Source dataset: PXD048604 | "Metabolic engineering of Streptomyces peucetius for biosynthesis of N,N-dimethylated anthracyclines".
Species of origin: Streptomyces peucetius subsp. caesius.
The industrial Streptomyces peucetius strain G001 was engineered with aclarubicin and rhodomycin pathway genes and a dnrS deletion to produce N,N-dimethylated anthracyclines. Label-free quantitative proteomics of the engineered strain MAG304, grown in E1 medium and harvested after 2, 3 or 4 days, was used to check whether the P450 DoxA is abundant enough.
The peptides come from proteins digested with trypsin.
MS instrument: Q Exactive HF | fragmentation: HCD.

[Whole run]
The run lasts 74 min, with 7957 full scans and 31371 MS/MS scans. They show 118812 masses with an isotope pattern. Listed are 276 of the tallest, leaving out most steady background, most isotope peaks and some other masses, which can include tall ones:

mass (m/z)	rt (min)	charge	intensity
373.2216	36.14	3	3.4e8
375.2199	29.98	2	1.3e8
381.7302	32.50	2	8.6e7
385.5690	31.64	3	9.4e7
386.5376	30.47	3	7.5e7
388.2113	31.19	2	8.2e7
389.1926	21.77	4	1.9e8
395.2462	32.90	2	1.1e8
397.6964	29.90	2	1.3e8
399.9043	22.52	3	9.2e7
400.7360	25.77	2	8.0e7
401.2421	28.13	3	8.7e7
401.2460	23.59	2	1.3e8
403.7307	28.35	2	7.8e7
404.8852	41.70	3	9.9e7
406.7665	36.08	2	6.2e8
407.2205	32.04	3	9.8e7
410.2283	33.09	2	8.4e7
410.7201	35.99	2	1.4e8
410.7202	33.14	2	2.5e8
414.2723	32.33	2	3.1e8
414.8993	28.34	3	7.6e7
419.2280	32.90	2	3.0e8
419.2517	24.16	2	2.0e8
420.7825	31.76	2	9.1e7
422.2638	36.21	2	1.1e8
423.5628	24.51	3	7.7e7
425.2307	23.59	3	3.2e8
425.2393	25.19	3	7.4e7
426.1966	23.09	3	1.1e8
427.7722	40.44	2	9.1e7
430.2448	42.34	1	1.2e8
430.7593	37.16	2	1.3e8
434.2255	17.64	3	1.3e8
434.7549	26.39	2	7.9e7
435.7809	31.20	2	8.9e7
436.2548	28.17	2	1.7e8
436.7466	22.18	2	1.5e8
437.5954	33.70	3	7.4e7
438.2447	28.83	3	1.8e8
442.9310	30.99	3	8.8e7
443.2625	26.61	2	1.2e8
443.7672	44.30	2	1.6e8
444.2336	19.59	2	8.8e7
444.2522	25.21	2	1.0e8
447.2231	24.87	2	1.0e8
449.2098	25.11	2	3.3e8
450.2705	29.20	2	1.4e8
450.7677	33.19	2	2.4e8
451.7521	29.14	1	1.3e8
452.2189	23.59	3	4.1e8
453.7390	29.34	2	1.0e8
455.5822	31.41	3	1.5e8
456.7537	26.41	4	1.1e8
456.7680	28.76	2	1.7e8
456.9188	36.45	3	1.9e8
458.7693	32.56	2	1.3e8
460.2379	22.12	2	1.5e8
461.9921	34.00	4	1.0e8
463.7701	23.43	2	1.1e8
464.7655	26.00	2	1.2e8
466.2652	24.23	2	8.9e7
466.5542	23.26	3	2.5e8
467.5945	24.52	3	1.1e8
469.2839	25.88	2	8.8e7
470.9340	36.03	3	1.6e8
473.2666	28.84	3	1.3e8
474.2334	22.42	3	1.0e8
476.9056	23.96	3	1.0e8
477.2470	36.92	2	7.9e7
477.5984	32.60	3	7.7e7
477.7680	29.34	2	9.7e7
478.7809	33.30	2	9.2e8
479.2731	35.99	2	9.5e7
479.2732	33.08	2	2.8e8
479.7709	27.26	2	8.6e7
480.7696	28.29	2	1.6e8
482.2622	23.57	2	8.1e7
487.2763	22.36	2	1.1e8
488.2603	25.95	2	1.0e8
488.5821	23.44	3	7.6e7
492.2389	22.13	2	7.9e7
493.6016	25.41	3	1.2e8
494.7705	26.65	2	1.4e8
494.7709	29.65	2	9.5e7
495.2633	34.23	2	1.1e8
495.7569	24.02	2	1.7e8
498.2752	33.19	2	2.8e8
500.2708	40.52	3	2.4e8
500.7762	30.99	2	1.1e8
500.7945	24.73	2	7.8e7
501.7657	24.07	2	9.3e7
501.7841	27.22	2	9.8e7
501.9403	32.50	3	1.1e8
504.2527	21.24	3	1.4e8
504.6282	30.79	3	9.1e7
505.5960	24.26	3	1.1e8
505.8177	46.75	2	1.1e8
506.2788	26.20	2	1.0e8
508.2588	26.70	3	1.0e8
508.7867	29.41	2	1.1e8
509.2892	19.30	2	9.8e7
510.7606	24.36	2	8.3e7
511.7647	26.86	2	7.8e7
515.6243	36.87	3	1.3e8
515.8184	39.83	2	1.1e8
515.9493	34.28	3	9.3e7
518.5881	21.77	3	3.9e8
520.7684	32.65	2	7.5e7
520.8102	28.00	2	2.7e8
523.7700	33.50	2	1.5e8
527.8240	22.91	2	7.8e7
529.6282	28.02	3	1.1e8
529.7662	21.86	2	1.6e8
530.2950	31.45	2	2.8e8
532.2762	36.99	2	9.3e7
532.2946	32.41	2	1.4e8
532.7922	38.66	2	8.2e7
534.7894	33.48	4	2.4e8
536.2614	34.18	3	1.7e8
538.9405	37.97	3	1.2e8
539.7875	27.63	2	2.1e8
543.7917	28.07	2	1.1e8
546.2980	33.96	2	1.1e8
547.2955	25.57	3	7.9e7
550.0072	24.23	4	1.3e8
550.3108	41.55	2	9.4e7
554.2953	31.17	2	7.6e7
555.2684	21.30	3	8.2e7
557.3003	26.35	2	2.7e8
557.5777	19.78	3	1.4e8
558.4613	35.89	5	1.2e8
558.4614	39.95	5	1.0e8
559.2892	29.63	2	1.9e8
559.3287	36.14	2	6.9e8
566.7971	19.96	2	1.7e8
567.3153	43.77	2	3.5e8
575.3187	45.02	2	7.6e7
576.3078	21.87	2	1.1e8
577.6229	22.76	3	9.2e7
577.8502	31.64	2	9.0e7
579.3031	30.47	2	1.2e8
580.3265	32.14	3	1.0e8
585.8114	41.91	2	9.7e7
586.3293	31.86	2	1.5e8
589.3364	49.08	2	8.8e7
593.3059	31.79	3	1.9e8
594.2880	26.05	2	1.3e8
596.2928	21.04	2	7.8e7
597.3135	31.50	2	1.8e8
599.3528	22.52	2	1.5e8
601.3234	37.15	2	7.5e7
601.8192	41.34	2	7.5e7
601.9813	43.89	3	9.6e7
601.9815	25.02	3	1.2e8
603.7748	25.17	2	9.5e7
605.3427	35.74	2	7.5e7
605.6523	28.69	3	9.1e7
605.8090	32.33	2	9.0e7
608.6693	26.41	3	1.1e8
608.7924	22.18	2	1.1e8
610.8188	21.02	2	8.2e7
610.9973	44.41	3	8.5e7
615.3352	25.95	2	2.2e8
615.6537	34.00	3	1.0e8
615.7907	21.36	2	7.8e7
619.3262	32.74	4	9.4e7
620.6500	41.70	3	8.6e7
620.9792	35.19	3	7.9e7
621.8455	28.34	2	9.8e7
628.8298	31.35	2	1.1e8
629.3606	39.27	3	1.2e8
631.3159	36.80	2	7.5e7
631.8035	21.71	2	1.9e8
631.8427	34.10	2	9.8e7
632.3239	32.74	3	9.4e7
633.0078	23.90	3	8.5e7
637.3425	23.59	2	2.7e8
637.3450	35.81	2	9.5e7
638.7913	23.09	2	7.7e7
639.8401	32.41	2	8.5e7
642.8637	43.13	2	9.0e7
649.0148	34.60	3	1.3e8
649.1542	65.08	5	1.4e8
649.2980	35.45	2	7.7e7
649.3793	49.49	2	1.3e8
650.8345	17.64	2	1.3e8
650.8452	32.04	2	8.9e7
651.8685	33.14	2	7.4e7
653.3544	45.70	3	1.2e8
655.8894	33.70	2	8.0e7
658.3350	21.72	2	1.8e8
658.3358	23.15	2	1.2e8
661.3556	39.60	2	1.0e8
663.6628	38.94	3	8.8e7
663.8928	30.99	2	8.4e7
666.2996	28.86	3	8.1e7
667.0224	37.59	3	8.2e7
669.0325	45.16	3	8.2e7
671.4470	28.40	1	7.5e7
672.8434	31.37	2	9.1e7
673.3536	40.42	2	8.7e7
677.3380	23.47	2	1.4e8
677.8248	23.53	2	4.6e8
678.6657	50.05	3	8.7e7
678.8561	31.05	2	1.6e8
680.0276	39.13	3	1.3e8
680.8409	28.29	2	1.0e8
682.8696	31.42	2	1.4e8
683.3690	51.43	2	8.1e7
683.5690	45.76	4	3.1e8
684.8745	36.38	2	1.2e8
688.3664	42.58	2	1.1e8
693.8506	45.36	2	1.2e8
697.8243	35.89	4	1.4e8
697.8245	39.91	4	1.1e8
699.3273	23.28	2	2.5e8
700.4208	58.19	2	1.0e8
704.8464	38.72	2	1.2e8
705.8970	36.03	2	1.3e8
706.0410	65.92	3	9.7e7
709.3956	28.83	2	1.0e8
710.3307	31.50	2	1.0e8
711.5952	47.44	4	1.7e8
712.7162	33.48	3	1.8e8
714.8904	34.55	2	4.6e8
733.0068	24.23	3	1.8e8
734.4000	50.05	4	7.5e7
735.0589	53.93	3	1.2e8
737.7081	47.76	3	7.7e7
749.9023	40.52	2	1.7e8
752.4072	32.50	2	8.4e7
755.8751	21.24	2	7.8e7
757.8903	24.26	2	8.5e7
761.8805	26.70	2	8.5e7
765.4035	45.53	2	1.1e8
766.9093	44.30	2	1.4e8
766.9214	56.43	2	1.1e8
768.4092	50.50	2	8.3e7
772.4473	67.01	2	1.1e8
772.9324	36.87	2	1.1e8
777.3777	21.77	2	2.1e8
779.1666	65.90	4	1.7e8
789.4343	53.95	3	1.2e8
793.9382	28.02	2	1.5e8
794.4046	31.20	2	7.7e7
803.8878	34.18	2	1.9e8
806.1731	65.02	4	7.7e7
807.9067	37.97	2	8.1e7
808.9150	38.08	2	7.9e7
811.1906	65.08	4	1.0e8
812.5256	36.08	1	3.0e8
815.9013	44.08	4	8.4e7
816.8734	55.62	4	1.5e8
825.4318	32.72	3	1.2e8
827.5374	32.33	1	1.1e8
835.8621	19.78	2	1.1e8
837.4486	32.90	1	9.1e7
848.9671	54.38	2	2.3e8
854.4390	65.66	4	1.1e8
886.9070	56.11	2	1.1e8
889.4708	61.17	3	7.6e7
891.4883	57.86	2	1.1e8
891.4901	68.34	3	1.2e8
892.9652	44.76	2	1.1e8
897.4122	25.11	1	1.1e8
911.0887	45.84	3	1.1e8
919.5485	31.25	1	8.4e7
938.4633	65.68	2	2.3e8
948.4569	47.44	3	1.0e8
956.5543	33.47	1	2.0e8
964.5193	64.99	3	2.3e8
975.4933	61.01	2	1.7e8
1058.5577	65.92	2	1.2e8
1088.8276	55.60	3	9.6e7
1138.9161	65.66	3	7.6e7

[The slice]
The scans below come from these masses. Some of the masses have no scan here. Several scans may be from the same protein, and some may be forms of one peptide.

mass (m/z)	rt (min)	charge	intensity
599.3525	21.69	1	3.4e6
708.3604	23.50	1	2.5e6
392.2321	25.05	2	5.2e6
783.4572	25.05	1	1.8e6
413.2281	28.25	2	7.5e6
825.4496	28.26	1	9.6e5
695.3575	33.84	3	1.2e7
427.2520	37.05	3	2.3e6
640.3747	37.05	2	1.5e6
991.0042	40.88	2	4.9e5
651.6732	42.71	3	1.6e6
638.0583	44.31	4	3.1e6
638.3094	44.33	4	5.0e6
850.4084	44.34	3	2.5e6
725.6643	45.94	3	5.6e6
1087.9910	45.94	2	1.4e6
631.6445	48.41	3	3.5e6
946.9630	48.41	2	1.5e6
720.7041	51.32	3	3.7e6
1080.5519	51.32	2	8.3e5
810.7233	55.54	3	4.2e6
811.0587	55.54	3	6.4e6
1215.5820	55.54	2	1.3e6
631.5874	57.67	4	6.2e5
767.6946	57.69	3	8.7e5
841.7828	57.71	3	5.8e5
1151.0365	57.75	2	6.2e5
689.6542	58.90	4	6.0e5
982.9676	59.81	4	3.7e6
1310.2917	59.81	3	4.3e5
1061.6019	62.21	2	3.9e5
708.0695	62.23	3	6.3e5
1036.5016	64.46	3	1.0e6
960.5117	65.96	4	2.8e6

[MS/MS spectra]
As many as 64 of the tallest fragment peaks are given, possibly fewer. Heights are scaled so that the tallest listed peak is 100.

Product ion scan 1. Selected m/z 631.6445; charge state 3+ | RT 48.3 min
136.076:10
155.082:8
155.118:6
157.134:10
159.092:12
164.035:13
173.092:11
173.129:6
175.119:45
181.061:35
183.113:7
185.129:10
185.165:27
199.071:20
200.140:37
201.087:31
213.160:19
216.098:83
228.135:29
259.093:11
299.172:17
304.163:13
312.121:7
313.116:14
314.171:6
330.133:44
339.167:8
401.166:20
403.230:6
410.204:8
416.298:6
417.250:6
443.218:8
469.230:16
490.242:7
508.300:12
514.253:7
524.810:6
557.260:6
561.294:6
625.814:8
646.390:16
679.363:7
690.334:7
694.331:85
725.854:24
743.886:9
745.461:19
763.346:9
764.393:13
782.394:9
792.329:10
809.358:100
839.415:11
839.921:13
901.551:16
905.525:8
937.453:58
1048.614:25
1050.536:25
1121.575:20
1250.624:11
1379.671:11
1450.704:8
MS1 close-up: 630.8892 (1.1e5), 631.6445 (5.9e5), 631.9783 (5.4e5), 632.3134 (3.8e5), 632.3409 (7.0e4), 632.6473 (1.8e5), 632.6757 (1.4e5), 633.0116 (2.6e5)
Possible sequences:
  SQNLAEEAIKN[Deamidated]GFWER	99%
From: Acetyl-CoA C-acetyltransferase (OGH68_14165, A0ABY6I6G3)
Interpreted peaks:
internal LA-CO: 157.13
imm(W): 159.09
internal AE-CO: 173.09
y1: 175.12
internal LA: 185.13
b2-NH3: 199.07
internal NL-CO: 200.14
internal AE: 201.09
b2: 216.10
internal NL: 228.14
internal EE: 259.09
internal NLA: 299.17
y2: 304.16
b3-NH3: 313.12
internal LAE: 314.17
internal AEEA: 401.17
y7²⁺: 469.23
y3: 490.24
y9²⁺: 561.29
y10²⁺: 625.81
y11²⁺: 690.33
y5: 694.33
y12²⁺: 725.85
y13²⁺: 782.39
y6-NH3: 792.33
y6: 809.36
y14²⁺: 839.42
y14²⁺ iso1: 839.92
y7: 937.45
y8: 1050.54
y9: 1121.58
y10: 1250.62
y11: 1379.67
y12: 1450.70

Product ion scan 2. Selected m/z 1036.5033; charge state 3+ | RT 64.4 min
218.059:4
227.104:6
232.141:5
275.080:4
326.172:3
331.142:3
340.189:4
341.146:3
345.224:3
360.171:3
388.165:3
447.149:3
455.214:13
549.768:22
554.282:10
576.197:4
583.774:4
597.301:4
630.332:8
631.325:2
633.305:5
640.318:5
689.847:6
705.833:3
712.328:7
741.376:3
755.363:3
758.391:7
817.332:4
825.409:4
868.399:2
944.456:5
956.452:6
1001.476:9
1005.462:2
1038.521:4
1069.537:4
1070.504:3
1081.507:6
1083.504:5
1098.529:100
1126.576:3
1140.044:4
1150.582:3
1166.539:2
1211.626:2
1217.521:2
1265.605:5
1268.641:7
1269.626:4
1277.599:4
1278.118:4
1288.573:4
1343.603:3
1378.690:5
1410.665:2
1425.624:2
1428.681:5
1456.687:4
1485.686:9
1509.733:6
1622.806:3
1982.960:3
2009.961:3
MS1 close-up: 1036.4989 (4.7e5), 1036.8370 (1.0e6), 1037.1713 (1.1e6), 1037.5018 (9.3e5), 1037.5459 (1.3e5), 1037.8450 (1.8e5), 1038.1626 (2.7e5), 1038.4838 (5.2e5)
Possible sequences:
  VPELDPRDIDDLMLGC[Carbamidomethyl]GLPGGEQGNNLGR	99%
From: Acetyl-CoA C-acetyltransferase (OGH68_14165, A0ABY6I6G3)
Interpreted peaks:
internal GC[Carbamidomethyl]: 218.06
internal PE: 227.10
y2: 232.14
internal GC[Carbamidomethyl]G: 275.08
b3: 326.17
internal LGC[Carbamidomethyl]: 331.14
internal PEL: 340.19
internal PGGE: 341.15
y3: 345.22
internal LGC[Carbamidomethyl]G: 388.17
internal PELD: 455.21
y11²⁺: 549.77
b5: 554.28
y12-H2O²⁺: 597.30
y6: 630.33
b11²⁺: 633.31
b12²⁺: 689.85
y14-H2O²⁺: 705.83
internal PRDIDD: 712.33
y7-NH3: 741.38
b13²⁺: 755.36
y7: 758.39
y9: 944.46
y10: 1001.48
y11-NH3: 1081.51
y11: 1098.53
b10: 1150.58
b22-H2O²⁺: 1166.54
y12: 1211.63
b11: 1265.61
y13: 1268.64
y24²⁺: 1277.60
b12: 1378.69
y14-H2O: 1410.67
y14: 1428.68
y15: 1485.69
b13: 1509.73
b14: 1622.81
b18: 2009.96

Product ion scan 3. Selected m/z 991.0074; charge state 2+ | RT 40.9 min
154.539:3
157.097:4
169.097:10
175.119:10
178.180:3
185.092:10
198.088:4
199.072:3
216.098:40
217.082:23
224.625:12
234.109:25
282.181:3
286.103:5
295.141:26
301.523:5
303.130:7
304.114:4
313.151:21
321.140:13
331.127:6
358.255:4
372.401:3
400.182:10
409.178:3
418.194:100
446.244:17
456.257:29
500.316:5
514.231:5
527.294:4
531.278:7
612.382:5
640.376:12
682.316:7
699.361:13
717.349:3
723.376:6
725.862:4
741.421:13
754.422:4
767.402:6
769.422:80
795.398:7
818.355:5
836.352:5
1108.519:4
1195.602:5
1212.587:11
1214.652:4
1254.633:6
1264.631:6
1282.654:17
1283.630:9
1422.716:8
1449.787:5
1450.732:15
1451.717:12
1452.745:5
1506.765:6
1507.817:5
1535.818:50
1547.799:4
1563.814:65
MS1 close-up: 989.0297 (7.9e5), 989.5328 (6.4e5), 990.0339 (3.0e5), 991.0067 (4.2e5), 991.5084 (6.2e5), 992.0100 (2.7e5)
Possible sequences:
  RALDALEPGTGGGSPALPSQS	99%
Interpreted peaks:
internal SP-CO: 157.10
internal PA: 169.10
internal SP: 185.09
y2-H2O: 216.10
y2-NH3: 217.08
y2: 234.11
internal PAL: 282.18
internal PSQ-H2O: 295.14
y3-H2O: 303.13
y3-NH3: 304.11
internal PSQ: 313.15
y3: 321.14
y4-H2O: 400.18
y4: 418.19
b4: 456.26
b5: 527.29
y5: 531.28
a6: 612.38
b6: 640.38
y7: 699.36
b16-NH3²⁺: 717.35
b16²⁺: 725.86
a7: 741.42
b7: 769.42
b13: 1195.60
y14: 1212.59
b14-H2O: 1264.63
b16: 1450.73
a17: 1535.82
b17: 1563.81

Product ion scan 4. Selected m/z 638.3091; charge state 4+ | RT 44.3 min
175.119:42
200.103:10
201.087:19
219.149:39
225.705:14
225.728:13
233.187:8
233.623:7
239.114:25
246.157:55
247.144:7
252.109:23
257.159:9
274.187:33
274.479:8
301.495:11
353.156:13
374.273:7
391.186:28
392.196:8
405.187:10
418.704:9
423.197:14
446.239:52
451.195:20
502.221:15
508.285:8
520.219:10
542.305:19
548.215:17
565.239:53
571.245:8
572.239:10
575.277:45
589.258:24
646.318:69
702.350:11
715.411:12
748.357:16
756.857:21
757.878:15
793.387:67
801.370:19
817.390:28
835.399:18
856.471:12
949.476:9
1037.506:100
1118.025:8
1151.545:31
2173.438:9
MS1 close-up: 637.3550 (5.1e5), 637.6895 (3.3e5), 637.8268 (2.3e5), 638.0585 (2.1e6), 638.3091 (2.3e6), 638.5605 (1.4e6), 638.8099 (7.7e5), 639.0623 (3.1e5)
Possible sequences:
  FVKGNSDSLPDTHNPFFAEAEAR isolated at M+1	99%
From: Acetyl-CoA C-acetyltransferase (OGH68_14165, A0ABY6I6G3)
Interpreted peaks:
y1: 175.12
internal AE: 201.09
a2: 219.15
internal TH: 239.11
y2: 246.16
b2: 247.14
internal HN: 252.11
internal THN: 353.16
internal PFF: 392.20
y4: 446.24
internal PDTH: 451.20
internal PDTHN: 565.24
y5: 575.28
y6: 646.32
b7: 748.36
b14²⁺: 756.86
y7: 793.39
y14²⁺: 801.37
b8-H2O: 817.39
b8: 835.40
y9: 1037.51
y10: 1151.55

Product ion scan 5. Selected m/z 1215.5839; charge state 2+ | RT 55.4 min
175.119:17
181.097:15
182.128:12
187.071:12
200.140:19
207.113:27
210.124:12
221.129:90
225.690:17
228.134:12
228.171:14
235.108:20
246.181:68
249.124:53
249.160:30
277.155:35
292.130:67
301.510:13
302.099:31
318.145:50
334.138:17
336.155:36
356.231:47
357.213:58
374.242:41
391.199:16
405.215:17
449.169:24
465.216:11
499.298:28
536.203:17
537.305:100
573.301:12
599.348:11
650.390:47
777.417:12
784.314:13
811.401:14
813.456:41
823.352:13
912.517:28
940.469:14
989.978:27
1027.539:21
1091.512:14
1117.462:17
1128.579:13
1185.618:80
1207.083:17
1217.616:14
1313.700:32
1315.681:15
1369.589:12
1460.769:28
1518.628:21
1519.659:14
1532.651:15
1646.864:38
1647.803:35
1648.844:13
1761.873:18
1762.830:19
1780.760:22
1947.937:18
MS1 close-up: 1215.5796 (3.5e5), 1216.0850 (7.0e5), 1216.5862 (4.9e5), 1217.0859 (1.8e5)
Possible sequences:
  TFSFGEN[Deamidated]GEFKGTDVYLYQVK	99%
Interpreted peaks:
internal GE: 187.07
internal QV-CO: 200.14
internal FS-CO: 207.11
a2: 221.13
internal QV: 228.13
y2-H2O: 228.17
internal FS: 235.11
y2: 246.18
b2: 249.12
internal YL-CO: 249.16
internal YL: 277.16
internal YQ: 292.13
internal GEN[Deamidated]: 302.10
b3-H2O: 318.15
internal FGE: 334.14
b3: 336.16
y3-H2O: 356.23
y3-NH3: 357.21
y3: 374.24
internal YQV: 391.20
internal EFK: 405.22
internal FGEN[Deamidated]: 449.17
b4-H2O: 465.22
y4: 537.31
y5: 650.39
b7: 784.31
y6: 813.46
y7: 912.52
y8: 1027.54
y19²⁺: 1091.51
b10: 1117.46
y9: 1128.58
y10: 1185.62
prec-NH3²⁺: 1207.08
y11: 1313.70
y12: 1460.77
b14: 1518.63
y14: 1646.86
y15: 1761.87
b16: 1780.76
y17: 1947.94

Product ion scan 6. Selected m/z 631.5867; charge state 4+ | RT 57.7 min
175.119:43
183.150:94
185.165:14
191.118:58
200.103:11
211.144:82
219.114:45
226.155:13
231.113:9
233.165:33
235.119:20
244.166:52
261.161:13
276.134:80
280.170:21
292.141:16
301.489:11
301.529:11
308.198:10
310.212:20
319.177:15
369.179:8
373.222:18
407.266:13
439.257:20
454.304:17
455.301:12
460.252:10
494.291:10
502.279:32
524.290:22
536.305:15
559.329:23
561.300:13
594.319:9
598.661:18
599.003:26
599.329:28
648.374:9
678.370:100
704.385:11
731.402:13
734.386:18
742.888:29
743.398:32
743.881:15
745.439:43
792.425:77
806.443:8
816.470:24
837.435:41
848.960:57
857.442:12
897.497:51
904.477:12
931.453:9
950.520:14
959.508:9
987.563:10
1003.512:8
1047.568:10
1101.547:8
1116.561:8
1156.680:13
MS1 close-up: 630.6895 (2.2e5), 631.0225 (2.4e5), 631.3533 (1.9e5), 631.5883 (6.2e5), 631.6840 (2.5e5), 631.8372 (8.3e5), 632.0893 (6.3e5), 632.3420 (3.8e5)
Possible sequences:
  FAGAFLFDTPHYGIAVAPGHPIPK	90%
Interpreted peaks:
a2: 191.12
internal AGA: 200.10
b2: 219.11
y2-H2O: 226.16
y2: 244.17
b3: 276.13
internal PGH: 292.14
internal PIP: 308.20
y7²⁺: 373.22
y4: 454.30
internal PGHPI: 502.28
internal PGHPIP: 599.33
y6: 648.37
y7: 745.44
y8: 816.47
y12: 1156.68

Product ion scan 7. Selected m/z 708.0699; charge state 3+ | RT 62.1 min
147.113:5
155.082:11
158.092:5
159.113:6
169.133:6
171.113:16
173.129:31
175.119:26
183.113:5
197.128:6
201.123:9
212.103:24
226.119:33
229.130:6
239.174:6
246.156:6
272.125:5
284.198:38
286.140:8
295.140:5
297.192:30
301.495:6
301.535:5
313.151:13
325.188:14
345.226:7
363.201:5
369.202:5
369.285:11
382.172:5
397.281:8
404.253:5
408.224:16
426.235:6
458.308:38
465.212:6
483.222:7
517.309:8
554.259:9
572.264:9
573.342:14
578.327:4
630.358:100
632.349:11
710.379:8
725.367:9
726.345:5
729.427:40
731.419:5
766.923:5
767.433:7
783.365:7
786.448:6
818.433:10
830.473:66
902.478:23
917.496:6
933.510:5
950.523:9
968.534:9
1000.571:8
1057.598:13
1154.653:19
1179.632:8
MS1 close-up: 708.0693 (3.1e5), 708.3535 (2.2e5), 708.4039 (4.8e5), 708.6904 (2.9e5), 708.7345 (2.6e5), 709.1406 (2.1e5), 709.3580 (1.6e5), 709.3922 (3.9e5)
Possible sequences:
  LGLLPQSSTAPGGITVGDLVAR	99%
Interpreted peaks:
internal PG: 155.08
y1-NH3: 158.09
b2: 171.11
internal TV-CO: 173.13
y1: 175.12
internal TV-H2O: 183.11
internal TV: 201.12
internal PGG: 212.10
internal PQ: 226.12
y2-NH3: 229.13
y2: 246.16
internal VGD: 272.13
b3: 284.20
internal GDL: 286.14
internal PQS-H2O: 295.14
internal PQS: 313.15
internal PGGI: 325.19
y3: 345.23
a4: 369.29
b4: 397.28
internal LPQS: 426.24
y4: 458.31
internal PQSSTA: 572.26
y5: 573.34
y6: 630.36
y7: 729.43
y8: 830.47
b10-H2O: 950.52
b10: 968.53
y10: 1000.57
y11: 1057.60
y12: 1154.65
b13: 1179.63

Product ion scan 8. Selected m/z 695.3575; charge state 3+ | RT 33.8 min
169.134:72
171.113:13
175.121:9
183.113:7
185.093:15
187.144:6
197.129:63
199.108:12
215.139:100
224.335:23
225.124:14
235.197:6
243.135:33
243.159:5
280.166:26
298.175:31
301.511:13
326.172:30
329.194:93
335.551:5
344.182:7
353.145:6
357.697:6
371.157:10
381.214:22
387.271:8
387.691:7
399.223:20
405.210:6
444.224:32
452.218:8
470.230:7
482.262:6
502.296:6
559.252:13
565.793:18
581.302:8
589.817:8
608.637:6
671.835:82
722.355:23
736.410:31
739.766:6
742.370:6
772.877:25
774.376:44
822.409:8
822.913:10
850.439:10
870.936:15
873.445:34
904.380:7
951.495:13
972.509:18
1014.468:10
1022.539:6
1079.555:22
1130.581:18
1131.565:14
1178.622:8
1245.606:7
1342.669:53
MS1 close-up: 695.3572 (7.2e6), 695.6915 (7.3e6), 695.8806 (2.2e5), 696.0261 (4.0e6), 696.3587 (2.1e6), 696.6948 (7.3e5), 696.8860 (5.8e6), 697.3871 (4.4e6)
Possible sequences:
  EITPVTTPDGTVVSKDDGPR	99%
From: Acetyl-CoA C-acetyltransferase (OGH68_14165, A0ABY6I6G3)
Interpreted peaks:
internal PV-CO: 169.13
internal TP-CO: 171.11
y1: 175.12
internal PV: 197.13
internal TP: 199.11
a2: 215.14
b2-H2O: 225.12
b2: 243.14
internal TPV-H2O: 280.17
internal TPV: 298.18
b3-H2O: 326.17
y3: 329.19
b3: 344.18
internal TPDG: 371.16
y7²⁺: 387.69
internal TPVT: 399.22
y4: 444.22
y5: 559.25
y11²⁺: 565.79
y13²⁺: 671.84
y14²⁺: 722.36
y15²⁺: 772.88
y7: 774.38
y16²⁺: 822.41
y16²⁺ iso1: 822.91
y17²⁺: 870.94
y8: 873.45
y9: 972.51
y11: 1130.58
y12: 1245.61
y13: 1342.67

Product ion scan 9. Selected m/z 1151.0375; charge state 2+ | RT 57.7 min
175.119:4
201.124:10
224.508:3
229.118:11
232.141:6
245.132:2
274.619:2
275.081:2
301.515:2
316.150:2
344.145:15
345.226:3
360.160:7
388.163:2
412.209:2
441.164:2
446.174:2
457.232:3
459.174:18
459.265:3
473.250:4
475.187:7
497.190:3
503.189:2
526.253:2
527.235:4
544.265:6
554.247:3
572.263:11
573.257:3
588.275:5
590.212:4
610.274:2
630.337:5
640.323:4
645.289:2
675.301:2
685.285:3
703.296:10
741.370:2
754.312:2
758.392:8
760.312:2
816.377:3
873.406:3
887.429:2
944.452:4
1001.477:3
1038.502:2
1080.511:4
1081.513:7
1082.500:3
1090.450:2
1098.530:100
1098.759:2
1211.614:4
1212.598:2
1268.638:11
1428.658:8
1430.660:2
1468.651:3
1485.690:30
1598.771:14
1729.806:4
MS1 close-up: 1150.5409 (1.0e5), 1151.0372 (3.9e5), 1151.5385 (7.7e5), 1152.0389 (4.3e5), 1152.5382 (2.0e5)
Against scan 2, this peptide measures about 806.43 Da lighter. The peaks in common include that scan's y7, y9, y10, y11, y12, y13, y14 and y15. Shifted by that mass: scan 2's b10 to 344.15 (b3 here), b11 to 459.17 (b4 here), b12 to 572.26 (b5 here), b13 to 703.30 (b6 here), b14 to 816.38 (b7 here).
Possible sequences:
  DIDDLMLGC[Carbamidomethyl]GLPGGEQGNNLGR	99%
From: Acetyl-CoA C-acetyltransferase (OGH68_14165, A0ABY6I6G3)
Interpreted peaks:
y1: 175.12
a2: 201.12
b2: 229.12
y2: 232.14
internal LM: 245.13
internal GC[Carbamidomethyl]G: 275.08
a3: 316.15
b3: 344.15
y3: 345.23
internal DLM: 360.16
internal LGC[Carbamidomethyl]G: 388.16
b4-H2O: 441.16
internal IDDL: 457.23
b4: 459.17
y4: 459.27
internal DDLM: 475.19
a5: 544.27
b5-H2O: 554.25
b5: 572.26
y6: 630.34
a6: 675.30
b6-H2O: 685.29
b6: 703.30
y7-NH3: 741.37
y7: 758.39
b7: 816.38
b8: 873.41
y8: 887.43
y9: 944.45
y10: 1001.48
y11-H2O: 1080.51
y11-NH3: 1081.51
b10: 1090.45
y11: 1098.53
y12: 1211.61
y13: 1268.64
y14: 1428.66
y15-NH3: 1468.65
y15: 1485.69
y16: 1598.77
y17: 1729.81

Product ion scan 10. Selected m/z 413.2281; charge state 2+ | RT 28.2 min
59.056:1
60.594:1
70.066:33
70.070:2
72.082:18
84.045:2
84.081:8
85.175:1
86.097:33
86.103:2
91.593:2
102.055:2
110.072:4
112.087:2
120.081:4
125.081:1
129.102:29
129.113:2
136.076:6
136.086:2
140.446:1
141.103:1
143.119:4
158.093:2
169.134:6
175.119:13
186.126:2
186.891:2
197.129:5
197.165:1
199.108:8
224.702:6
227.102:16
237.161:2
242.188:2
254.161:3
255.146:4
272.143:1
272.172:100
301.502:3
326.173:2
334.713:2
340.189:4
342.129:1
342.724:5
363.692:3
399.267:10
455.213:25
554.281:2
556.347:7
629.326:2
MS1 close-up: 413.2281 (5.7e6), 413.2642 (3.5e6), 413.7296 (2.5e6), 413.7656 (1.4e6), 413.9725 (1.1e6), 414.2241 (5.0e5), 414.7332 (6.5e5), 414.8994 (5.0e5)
Possible sequences:
  VPELDPR	95%
From: Acetyl-CoA C-acetyltransferase (OGH68_14165, A0ABY6I6G3)
Interpreted peaks:
imm(P): 70.07
imm(V): 72.08
imm(E-H2O): 84.05
imm(L/I): 86.10
imm(E): 102.06
imm(R-NH3): 112.09
imm(R): 129.11
y1-NH3: 158.09
a2: 169.13
y1: 175.12
b2: 197.13
internal PE-CO: 199.11
internal PE: 227.10
y2-H2O: 254.16
y2-NH3: 255.15
y2: 272.17
b3: 326.17
internal PEL: 340.19
y6²⁺: 363.69
internal PELD: 455.21
b5: 554.28
y5: 629.33

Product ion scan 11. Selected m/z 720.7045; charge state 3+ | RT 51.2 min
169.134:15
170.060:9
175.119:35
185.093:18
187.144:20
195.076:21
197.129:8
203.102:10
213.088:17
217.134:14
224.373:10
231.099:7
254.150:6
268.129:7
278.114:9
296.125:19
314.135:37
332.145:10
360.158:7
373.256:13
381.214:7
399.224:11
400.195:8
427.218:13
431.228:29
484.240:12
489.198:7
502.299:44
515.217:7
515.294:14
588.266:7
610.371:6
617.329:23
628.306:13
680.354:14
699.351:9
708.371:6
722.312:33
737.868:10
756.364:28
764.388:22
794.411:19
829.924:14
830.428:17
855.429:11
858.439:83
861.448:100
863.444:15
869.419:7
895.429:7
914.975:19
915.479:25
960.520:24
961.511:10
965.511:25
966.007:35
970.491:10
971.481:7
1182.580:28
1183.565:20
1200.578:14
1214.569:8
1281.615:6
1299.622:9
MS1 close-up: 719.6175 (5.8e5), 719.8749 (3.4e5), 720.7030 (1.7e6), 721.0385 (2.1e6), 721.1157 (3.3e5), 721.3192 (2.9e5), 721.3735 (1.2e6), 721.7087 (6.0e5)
Possible sequences:
  ETTLGALDRQDVPFDEVVR	99%
Interpreted peaks:
internal VP-CO: 169.13
y1: 175.12
internal VP: 197.13
a2: 203.10
b2-H2O: 213.09
b2: 231.10
b3-H2O: 314.14
b3: 332.15
internal PFD: 360.16
y3: 373.26
internal DRQ: 400.20
b4-H2O: 427.22
y7²⁺: 431.23
b5-H2O: 484.24
internal PFDE: 489.20
y4: 502.30
internal PFDEV: 588.27
y5: 617.33
y11²⁺: 680.35
y12²⁺: 737.87
y6: 764.39
y13²⁺: 794.41
y14²⁺: 829.92
y14²⁺ iso1: 830.43
y15²⁺: 858.44
y7: 861.45
y16²⁺: 914.98
y16²⁺ iso1: 915.48
y8: 960.52
y17²⁺: 965.51
y17²⁺ iso1: 966.01
b11-H2O: 1182.58
b11-NH3: 1183.57
b11: 1200.58

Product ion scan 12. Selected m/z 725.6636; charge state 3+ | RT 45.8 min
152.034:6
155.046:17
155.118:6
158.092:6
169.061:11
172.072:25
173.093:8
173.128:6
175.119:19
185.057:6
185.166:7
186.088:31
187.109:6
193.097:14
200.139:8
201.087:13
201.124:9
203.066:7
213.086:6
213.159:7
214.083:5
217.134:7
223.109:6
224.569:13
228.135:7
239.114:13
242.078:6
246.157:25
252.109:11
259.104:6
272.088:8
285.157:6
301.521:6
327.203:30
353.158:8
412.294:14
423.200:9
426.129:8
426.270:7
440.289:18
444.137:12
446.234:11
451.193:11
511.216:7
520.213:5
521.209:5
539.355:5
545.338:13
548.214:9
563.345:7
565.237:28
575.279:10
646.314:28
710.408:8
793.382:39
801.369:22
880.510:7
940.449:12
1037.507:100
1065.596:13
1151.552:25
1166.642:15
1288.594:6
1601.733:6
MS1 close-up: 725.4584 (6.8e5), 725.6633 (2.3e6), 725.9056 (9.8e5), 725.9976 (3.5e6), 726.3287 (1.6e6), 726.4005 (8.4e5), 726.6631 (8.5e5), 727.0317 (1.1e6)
Possible sequences:
  GNSDSLPDTHNPFFAEAEAR	99%
From: Acetyl-CoA C-acetyltransferase (OGH68_14165, A0ABY6I6G3)
Interpreted peaks:
b2-NH3: 155.05
y1-NH3: 158.09
b2: 172.07
internal AE-CO: 173.09
internal SL-CO: 173.13
y1: 175.12
internal SD-H2O: 185.06
internal AE: 201.09
internal SL: 201.12
internal SD: 203.07
internal PD: 213.09
internal TH: 239.11
b3-NH3: 242.08
y2: 246.16
internal HN: 252.11
b3: 259.10
internal THN: 353.16
b5-NH3: 444.14
y4: 446.23
internal PDTH: 451.19
internal PDTHN: 565.24
y5: 575.28
y6: 646.31
y7: 793.38
y14²⁺: 801.37
y8: 940.45
y9: 1037.51
y10: 1151.55
y11: 1288.59
y14: 1601.73

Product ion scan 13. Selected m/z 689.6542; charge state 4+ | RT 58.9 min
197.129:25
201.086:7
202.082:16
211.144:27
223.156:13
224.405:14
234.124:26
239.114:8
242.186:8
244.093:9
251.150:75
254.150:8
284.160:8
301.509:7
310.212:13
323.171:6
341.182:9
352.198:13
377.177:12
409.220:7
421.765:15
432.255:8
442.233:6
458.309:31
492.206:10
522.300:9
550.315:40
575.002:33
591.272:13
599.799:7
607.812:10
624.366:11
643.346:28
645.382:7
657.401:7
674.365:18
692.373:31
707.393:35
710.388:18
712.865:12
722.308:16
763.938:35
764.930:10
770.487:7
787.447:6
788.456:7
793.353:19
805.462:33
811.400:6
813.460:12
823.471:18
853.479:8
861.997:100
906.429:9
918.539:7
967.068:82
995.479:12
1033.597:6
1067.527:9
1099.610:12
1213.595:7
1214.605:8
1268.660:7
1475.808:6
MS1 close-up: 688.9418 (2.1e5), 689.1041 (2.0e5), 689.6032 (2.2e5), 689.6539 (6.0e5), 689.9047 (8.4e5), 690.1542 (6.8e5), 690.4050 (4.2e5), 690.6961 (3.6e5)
Possible sequences:
  LHTGITSIPLPVLKADAGELRDVALR	99%
Interpreted peaks:
internal PV: 197.13
internal IP: 211.14
a2: 223.16
internal HT: 239.11
internal LK: 242.19
internal DAG: 244.09
b2: 251.15
internal LPV: 310.21
b3: 352.20
b4: 409.22
y7²⁺: 421.77
y4: 458.31
b5: 522.30
y10²⁺: 550.32
y16³⁺: 575.00
y12²⁺: 643.35
b7-H2O: 692.37
y13²⁺: 707.39
b7: 710.39
y14²⁺: 763.94
b8-H2O: 805.46
y15²⁺: 813.46
b8: 823.47
y16-NH3²⁺: 853.48
y16²⁺: 862.00
y17²⁺: 918.54
y18²⁺: 967.07
b10: 1033.60
y10: 1099.61
y12-NH3: 1268.66
Another precursor seems to contribute: ASFDAELAEGPALAMVDSDR [z=3] - y3 377.18, b5 492.21, y5 591.27, y7 793.35, y8 906.43

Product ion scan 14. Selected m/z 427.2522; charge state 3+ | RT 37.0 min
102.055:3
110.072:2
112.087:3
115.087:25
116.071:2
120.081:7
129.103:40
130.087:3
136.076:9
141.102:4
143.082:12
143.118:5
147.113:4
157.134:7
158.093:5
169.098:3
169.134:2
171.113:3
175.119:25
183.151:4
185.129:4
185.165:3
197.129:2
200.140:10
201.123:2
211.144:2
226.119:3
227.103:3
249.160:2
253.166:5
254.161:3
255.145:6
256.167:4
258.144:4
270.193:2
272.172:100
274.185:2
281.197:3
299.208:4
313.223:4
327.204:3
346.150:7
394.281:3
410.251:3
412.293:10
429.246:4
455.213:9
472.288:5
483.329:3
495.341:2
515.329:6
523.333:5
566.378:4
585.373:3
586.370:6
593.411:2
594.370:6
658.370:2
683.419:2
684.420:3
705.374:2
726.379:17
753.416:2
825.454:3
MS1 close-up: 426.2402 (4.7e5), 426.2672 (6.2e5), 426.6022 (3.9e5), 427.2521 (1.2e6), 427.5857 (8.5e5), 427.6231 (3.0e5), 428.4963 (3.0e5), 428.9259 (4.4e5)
Possible sequences:
  AALAKVPELDPR	99%
From: Acetyl-CoA C-acetyltransferase (OGH68_14165, A0ABY6I6G3)
Interpreted peaks:
imm(E): 102.06
imm(R-NH3): 112.09
a2: 115.09
b2: 143.08
internal AL-CO: 157.13
y1-NH3: 158.09
internal VP-CO: 169.13
y1: 175.12
internal AL: 185.13
internal VP: 197.13
internal AK: 200.14
internal PE: 227.10
y2-H2O: 254.16
y2-NH3: 255.15
b3: 256.17
y2: 272.17
a4: 299.21
internal LAK: 313.22
b4: 327.20
internal LAKV: 412.29
internal PELD: 455.21
y6: 726.38
y7: 825.45

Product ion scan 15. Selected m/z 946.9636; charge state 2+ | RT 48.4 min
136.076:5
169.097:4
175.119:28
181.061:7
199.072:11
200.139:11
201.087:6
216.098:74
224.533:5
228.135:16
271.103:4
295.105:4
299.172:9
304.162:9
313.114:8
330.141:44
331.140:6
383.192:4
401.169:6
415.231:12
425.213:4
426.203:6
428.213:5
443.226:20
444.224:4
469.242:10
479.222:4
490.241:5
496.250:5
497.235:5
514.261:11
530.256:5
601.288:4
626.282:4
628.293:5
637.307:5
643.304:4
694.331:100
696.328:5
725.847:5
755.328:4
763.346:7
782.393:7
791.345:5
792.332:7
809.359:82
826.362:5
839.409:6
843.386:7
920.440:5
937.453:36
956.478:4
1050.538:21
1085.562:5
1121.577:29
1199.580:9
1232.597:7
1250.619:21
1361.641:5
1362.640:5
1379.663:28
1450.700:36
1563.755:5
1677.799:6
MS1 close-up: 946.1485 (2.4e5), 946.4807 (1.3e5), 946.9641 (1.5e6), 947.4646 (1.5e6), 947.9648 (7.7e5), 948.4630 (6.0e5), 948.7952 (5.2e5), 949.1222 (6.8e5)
Same neutral mass as scan 1, at another charge and at about the same time. The peaks in common include scan 1's y8, y9, y10, y11, y12, y12²⁺, y13²⁺ and y14²⁺.
Possible sequences:
  SQNLAEEAIKN[Deamidated]GFWER	99%
From: Acetyl-CoA C-acetyltransferase (OGH68_14165, A0ABY6I6G3)
Interpreted peaks:
y1: 175.12
b2-NH3: 199.07
internal NL-CO: 200.14
internal AE: 201.09
b2: 216.10
internal NL: 228.14
internal NLA: 299.17
y2: 304.16
b3-NH3: 313.11
b3: 330.14
internal AEEA: 401.17
a4: 415.23
b4-H2O: 425.21
b4-NH3: 426.20
internal NLAE: 428.21
b4: 443.23
y3: 490.24
b5-H2O: 496.25
b5-NH3: 497.24
b5: 514.26
b6-NH3: 626.28
y4: 637.31
b6: 643.30
y5: 694.33
y12²⁺: 725.85
b7-NH3: 755.33
y13²⁺: 782.39
y6-H2O: 791.35
y6-NH3: 792.33
y6: 809.36
b8-NH3: 826.36
y14²⁺: 839.41
b8: 843.39
y7: 937.45
y8: 1050.54
y9: 1121.58
y10-H2O: 1232.60
y10: 1250.62
y11-H2O: 1361.64
y11-NH3: 1362.64
y11: 1379.66
y12: 1450.70

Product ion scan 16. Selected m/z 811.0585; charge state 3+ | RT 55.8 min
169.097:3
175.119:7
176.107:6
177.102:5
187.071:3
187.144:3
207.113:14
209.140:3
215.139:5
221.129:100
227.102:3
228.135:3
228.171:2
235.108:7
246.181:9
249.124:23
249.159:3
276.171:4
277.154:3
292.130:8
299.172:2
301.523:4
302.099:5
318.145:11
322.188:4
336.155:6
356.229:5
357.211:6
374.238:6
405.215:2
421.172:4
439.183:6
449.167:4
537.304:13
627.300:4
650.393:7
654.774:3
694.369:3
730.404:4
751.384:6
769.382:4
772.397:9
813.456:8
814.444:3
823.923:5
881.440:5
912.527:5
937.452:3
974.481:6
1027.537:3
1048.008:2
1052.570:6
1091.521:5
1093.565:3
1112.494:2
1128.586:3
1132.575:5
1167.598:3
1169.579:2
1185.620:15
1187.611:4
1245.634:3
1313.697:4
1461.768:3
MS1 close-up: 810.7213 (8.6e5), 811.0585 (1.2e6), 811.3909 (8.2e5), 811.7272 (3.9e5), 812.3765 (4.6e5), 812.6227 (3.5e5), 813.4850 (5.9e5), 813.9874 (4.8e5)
Possible sequences:
  TFSFGEN[Deamidated]GEFKGTDVYLYQVK isolated at M+1	90%
Interpreted peaks:
internal GE: 187.07
internal FS-CO: 207.11
a2: 221.13
internal QV: 228.14
y2-H2O: 228.17
internal FS: 235.11
y2: 246.18
b2: 249.12
internal YL-CO: 249.16
internal FK: 276.17
internal YL: 277.15
internal YQ: 292.13
internal GEN[Deamidated]: 302.10
b3-H2O: 318.15
b3: 336.16
y3-H2O: 356.23
y3-NH3: 357.21
y3: 374.24
internal EFK: 405.22
internal SFGE: 421.17
internal FGEN[Deamidated]: 449.17
y4: 537.30
y5: 650.39
y6: 813.46
y14²⁺: 823.92
y15²⁺: 881.44
y7: 912.53
y16-NH3²⁺: 937.45
y17²⁺: 974.48
y8: 1027.54
y18²⁺: 1048.01
y19²⁺: 1091.52
y9: 1128.59
y10-H2O: 1167.60
y10: 1185.62
y11: 1313.70

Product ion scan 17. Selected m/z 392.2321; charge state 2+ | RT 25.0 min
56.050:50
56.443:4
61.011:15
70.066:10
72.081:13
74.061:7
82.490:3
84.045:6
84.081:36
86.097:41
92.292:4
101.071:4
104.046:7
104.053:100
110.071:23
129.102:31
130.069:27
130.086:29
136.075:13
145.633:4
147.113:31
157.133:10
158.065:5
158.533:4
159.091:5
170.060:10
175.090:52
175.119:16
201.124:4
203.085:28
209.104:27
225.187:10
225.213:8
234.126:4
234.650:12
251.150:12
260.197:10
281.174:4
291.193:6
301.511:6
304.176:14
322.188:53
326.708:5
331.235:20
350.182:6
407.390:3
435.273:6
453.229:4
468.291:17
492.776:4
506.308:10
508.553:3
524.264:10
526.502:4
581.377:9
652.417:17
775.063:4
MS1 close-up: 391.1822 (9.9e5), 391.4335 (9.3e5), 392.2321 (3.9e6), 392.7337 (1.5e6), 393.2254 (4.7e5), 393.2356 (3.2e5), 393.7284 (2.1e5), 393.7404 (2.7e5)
Possible sequences:
  MALHAIK	99%
From: Acetyl-CoA C-acetyltransferase (OGH68_14165, A0ABY6I6G3)
Interpreted peaks:
imm(K-NH3): 84.08
imm(L/I): 86.10
imm(M): 104.05
imm(H): 110.07
y1-H2O: 129.10
y1-NH3: 130.09
y1: 147.11
a2: 175.09
b2: 203.09
internal HA: 209.10
y4²⁺: 234.65
internal LH: 251.15
y2: 260.20
y5²⁺: 291.19
internal ALH: 322.19
y6²⁺: 326.71
y3: 331.24
internal LHAI: 435.27
b4: 453.23
y4: 468.29
b5: 524.26
y5: 581.38
y6: 652.42

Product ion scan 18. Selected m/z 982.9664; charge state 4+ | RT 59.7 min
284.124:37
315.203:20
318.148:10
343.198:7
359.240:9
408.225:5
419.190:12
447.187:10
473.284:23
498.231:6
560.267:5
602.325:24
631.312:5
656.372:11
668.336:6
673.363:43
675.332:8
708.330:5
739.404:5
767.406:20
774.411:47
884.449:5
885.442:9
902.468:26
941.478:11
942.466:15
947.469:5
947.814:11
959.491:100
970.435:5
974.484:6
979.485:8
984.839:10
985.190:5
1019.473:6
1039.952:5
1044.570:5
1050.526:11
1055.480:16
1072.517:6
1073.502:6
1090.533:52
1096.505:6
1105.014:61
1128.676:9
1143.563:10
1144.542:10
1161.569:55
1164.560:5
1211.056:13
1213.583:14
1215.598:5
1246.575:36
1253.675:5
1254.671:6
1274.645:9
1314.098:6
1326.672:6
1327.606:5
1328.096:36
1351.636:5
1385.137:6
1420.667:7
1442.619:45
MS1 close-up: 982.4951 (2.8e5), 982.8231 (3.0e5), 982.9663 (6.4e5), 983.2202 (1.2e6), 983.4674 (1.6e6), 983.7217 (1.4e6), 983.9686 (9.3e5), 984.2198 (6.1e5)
Possible sequences:
  TAAVAESEGSTWHDPREDGLVPDAYIAMGQTAENLAR	99%
From: Acetyl-CoA C-acetyltransferase (OGH68_14165, A0ABY6I6G3)
Interpreted peaks:
internal PDA: 284.12
a4: 315.20
b4: 343.20
y3: 359.24
internal PDAY: 447.19
y4: 473.28
internal DPRE: 498.23
y5: 602.33
internal PDAYIA: 631.31
internal PREDGL: 668.34
y6: 673.36
y7: 774.41
y8-NH3: 885.44
y8: 902.47
y9-H2O: 941.48
y9-NH3: 942.47
y9: 959.49
b18²⁺: 970.44
b20²⁺: 1055.48
y10-H2O: 1072.52
y10-NH3: 1073.50
y10: 1090.53
b21-NH3²⁺: 1096.51
b21²⁺: 1105.01
y11-H2O: 1143.56
y11-NH3: 1144.54
y11: 1161.57
b23²⁺: 1211.06
b24²⁺: 1246.58
y12: 1274.65
b25²⁺: 1328.10
b14: 1442.62

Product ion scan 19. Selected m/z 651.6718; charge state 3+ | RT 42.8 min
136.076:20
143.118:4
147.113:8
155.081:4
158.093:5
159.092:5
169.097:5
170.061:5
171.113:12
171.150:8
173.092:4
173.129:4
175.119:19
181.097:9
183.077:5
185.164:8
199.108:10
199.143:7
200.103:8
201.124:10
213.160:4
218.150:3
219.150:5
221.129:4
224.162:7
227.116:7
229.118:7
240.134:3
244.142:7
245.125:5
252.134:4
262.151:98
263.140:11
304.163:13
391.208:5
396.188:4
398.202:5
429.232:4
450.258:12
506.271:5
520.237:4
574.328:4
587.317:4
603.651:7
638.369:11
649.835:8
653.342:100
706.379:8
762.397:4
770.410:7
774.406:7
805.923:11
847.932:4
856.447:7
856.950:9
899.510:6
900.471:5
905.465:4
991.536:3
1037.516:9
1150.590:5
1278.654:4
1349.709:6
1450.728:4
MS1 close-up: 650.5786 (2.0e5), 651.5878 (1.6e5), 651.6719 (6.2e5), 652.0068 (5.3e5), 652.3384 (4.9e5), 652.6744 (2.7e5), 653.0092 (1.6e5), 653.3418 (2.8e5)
Possible sequences:
  GSPTAQLHFDGVRIPDSR	99%
Interpreted peaks:
y1-NH3: 158.09
y1: 175.12
y2-H2O: 244.14
y2-NH3: 245.13
y2: 262.15
b5-H2O: 396.19
internal PTAQ: 398.20
y8²⁺: 450.26
y5: 587.32
y16³⁺: 603.65
y11²⁺: 649.84
y12²⁺: 706.38
y13²⁺: 770.41
y14²⁺: 805.92
y15-NH3²⁺: 847.93
y15²⁺: 856.45
y15²⁺ iso1: 856.95
y8: 899.51

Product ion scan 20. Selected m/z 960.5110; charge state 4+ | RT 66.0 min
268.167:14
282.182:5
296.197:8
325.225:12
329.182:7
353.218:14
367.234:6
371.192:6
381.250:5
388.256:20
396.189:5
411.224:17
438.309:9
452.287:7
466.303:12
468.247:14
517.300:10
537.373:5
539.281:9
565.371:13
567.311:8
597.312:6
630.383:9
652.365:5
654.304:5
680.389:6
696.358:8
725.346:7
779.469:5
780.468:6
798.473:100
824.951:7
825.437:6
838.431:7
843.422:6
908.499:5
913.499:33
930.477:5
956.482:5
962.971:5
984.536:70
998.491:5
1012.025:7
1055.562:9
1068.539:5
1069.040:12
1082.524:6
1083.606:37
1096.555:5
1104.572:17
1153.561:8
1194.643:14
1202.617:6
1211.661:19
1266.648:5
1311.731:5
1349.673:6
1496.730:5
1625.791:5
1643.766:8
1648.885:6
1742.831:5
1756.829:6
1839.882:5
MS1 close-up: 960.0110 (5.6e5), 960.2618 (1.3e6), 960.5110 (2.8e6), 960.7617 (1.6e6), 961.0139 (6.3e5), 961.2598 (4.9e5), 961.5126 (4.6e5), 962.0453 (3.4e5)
Possible sequences: none found

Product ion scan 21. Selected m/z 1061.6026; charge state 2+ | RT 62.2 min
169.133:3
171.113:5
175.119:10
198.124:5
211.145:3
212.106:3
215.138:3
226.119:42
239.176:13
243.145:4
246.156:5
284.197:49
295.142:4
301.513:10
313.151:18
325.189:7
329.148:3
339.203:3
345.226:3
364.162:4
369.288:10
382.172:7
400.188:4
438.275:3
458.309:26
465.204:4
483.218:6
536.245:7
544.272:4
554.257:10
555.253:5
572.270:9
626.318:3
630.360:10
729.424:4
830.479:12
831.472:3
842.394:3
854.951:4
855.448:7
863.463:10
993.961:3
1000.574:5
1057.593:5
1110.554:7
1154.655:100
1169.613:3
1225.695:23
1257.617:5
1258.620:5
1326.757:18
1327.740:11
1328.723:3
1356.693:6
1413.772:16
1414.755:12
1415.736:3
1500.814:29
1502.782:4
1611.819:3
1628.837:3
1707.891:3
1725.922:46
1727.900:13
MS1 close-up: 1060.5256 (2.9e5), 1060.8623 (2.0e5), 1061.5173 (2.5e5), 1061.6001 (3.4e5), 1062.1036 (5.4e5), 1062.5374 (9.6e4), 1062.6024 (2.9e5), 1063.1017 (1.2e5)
The same neutral mass as scan 7, in a different charge state and at about the same time. Recurring here: scan 7's y3, y4, y6, y7, y8, y10, y11 and y12.
Possible sequences:
  LGLLPQSSTAPGGITVGDLVAR	99%
Interpreted peaks:
b2: 171.11
y1: 175.12
internal PQ-CO: 198.12
internal LP: 211.15
internal IT: 215.14
internal PQ: 226.12
y2: 246.16
b3: 284.20
internal PQS-H2O: 295.14
internal PQS: 313.15
internal PGGI: 325.19
internal LPQ: 339.20
y3: 345.23
y4: 458.31
internal PQSSTA: 572.27
y6: 630.36
y7: 729.42
y8: 830.48
y18-NH3²⁺: 854.95
y18-NH3²⁺ iso1: 855.45
y18²⁺: 863.46
y10: 1000.57
y11: 1057.59
y12: 1154.66
y13: 1225.70
y14: 1326.76
y15: 1413.77
y16: 1500.81
y17-NH3: 1611.82
y17: 1628.84
y18-H2O: 1707.89
y18: 1725.92

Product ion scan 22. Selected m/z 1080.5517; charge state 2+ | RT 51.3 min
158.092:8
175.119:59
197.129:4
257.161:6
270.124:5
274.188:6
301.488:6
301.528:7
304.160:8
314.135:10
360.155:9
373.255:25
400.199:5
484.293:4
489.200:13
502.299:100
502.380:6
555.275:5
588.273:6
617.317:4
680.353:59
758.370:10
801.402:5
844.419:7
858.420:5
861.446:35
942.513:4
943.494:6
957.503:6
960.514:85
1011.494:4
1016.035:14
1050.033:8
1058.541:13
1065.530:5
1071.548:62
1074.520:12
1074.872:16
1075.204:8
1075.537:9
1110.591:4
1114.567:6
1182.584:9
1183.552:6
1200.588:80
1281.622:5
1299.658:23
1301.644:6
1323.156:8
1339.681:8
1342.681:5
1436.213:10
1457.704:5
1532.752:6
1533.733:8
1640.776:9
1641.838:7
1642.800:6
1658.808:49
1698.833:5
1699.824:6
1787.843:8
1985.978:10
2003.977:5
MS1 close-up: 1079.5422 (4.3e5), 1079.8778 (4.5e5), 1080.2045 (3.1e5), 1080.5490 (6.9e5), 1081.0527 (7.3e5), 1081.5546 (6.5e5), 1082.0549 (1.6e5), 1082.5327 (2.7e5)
Same neutral mass as scan 11, in a different charge state and at about the same time. Recurring here: scan 11's b11, y1, y3, y4, y5, y7, y8 and y11²⁺.
Possible sequences:
  ETTLGALDRQDVPFDEVVR	99%
Interpreted peaks:
y1-NH3: 158.09
y1: 175.12
internal VP: 197.13
y2-NH3: 257.16
y2: 274.19
b3-H2O: 314.14
internal PFD: 360.16
y3: 373.26
y4-H2O: 484.29
internal PFDE: 489.20
y4: 502.30
b6-H2O: 555.28
y5: 617.32
y11²⁺: 680.35
b8: 801.40
y7-NH3: 844.42
y7: 861.45
y8-H2O: 942.51
y8-NH3: 943.49
b9: 957.50
y8: 960.51
y18²⁺: 1016.04
prec-H2O²⁺: 1071.55
y9: 1075.54
b11-H2O: 1182.58
b11-NH3: 1183.55
b11: 1200.59
b12: 1299.66
y11-NH3: 1342.68
y12-NH3: 1457.70
b15-H2O: 1640.78
y14-NH3: 1641.84
b15: 1658.81
y15-NH3: 1698.83
y15-NH3 iso1: 1699.82
b16: 1787.84
b18: 1985.98

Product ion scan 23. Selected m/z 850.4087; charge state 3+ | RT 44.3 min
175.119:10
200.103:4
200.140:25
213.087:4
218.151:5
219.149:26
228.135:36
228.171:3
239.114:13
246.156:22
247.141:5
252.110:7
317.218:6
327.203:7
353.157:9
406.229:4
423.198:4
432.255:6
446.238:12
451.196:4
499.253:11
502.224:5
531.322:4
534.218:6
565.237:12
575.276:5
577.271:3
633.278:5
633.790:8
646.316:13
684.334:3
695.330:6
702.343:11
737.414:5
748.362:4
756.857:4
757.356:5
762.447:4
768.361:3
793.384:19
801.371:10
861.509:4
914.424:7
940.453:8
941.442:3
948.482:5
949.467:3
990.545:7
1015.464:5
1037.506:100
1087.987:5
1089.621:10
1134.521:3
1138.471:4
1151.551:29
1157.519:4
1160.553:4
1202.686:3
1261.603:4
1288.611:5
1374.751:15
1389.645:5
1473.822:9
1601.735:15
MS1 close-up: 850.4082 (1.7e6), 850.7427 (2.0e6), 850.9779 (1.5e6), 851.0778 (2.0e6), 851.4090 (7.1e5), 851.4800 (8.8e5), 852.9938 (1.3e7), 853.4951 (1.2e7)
Against scan 12, this peptide measures about 374.24 Da heavier. Recurring here: that scan's y6, y7, y8, y9, y10, y11, y14 and y14²⁺.
Possible sequences:
  FVKGNSDSLPDTHNPFFAEAEAR	99%
From: Acetyl-CoA C-acetyltransferase (OGH68_14165, A0ABY6I6G3)
Interpreted peaks:
y1: 175.12
internal PD: 213.09
a2: 219.15
internal VK: 228.17
internal TH: 239.11
y2: 246.16
b2: 247.14
internal HN: 252.11
internal THN: 353.16
b4: 432.26
y4: 446.24
internal PDTH: 451.20
internal PDTHN: 565.24
y5: 575.28
y6: 646.32
y12²⁺: 695.33
b7: 748.36
b14²⁺: 756.86
b14²⁺ iso1: 757.36
y21³⁺: 768.36
y7: 793.38
y14²⁺: 801.37
y8: 940.45
b9: 948.48
y9: 1037.51
y20²⁺: 1087.99
y10-NH3: 1134.52
y10: 1151.55
b11: 1160.55
b12: 1261.60
y11: 1288.61
y12: 1389.65
y14: 1601.74

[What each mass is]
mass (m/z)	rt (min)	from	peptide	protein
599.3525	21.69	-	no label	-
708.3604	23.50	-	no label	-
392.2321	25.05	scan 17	MALHAIK	Acetyl-CoA C-acetyltransferase (A0ABY6I6G3)
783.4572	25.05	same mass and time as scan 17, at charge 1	MALHAIK	Acetyl-CoA C-acetyltransferase (A0ABY6I6G3)
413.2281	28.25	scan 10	VPELDPR	Acetyl-CoA C-acetyltransferase (A0ABY6I6G3)
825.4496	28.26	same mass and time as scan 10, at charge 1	VPELDPR	Acetyl-CoA C-acetyltransferase (A0ABY6I6G3)
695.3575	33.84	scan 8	EITPVTTPDGTVVSKDDGPR	Acetyl-CoA C-acetyltransferase (A0ABY6I6G3)
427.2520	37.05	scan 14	AALAKVPELDPR	Acetyl-CoA C-acetyltransferase (A0ABY6I6G3)
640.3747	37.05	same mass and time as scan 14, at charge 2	AALAKVPELDPR	Acetyl-CoA C-acetyltransferase (A0ABY6I6G3)
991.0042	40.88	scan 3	RALDALEPGTGGGSPALPSQS	-
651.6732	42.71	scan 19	GSPTAQLHFDGVRIPDSR	-
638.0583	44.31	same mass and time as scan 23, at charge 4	FVKGNSDSLPDTHNPFFAEAEAR	Acetyl-CoA C-acetyltransferase (A0ABY6I6G3)
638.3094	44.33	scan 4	FVKGNSDSLPDTHNPFFAEAEAR isolated at M+1	Acetyl-CoA C-acetyltransferase (A0ABY6I6G3)
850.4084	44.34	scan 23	FVKGNSDSLPDTHNPFFAEAEAR	Acetyl-CoA C-acetyltransferase (A0ABY6I6G3)
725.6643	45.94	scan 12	GNSDSLPDTHNPFFAEAEAR	Acetyl-CoA C-acetyltransferase (A0ABY6I6G3)
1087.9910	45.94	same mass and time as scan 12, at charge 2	GNSDSLPDTHNPFFAEAEAR	Acetyl-CoA C-acetyltransferase (A0ABY6I6G3)
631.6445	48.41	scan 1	SQNLAEEAIKN[Deamidated]GFWER	Acetyl-CoA C-acetyltransferase (A0ABY6I6G3)
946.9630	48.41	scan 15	SQNLAEEAIKN[Deamidated]GFWER	Acetyl-CoA C-acetyltransferase (A0ABY6I6G3)
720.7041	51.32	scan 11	ETTLGALDRQDVPFDEVVR	-
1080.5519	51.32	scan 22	ETTLGALDRQDVPFDEVVR	-
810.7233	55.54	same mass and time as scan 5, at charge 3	TFSFGEN[Deamidated]GEFKGTDVYLYQVK	-
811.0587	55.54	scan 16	TFSFGEN[Deamidated]GEFKGTDVYLYQVK isolated at M+1	-
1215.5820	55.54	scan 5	TFSFGEN[Deamidated]GEFKGTDVYLYQVK	-
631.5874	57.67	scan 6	FAGAFLFDTPHYGIAVAPGHPIPK	-
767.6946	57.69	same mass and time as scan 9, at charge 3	DIDDLMLGC[Carbamidomethyl]GLPGGEQGNNLGR	Acetyl-CoA C-acetyltransferase (A0ABY6I6G3)
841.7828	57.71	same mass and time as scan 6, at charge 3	FAGAFLFDTPHYGIAVAPGHPIPK	-
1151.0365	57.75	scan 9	DIDDLMLGC[Carbamidomethyl]GLPGGEQGNNLGR	Acetyl-CoA C-acetyltransferase (A0ABY6I6G3)
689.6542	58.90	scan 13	LHTGITSIPLPVLKADAGELRDVALR	-
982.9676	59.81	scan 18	TAAVAESEGSTWHDPREDGLVPDAYIAMGQTAENLAR	Acetyl-CoA C-acetyltransferase (A0ABY6I6G3)
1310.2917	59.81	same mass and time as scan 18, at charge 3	TAAVAESEGSTWHDPREDGLVPDAYIAMGQTAENLAR	Acetyl-CoA C-acetyltransferase (A0ABY6I6G3)
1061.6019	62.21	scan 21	LGLLPQSSTAPGGITVGDLVAR	-
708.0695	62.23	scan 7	LGLLPQSSTAPGGITVGDLVAR	-
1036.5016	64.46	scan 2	VPELDPRDIDDLMLGC[Carbamidomethyl]GLPGGEQGNNLGR	Acetyl-CoA C-acetyltransferase (A0ABY6I6G3)
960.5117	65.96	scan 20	no label	-

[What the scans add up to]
- Scans 1, 2, 4, 8, 9, 10, 12, 14, 15, 17, 18 and 23: 10 peptides of Acetyl-CoA C-acetyltransferase (OGH68_14165, A0ABY6I6G3). These scans cover residues 37-70, 99-105, 123-182 and 198-233 of its 406 residues.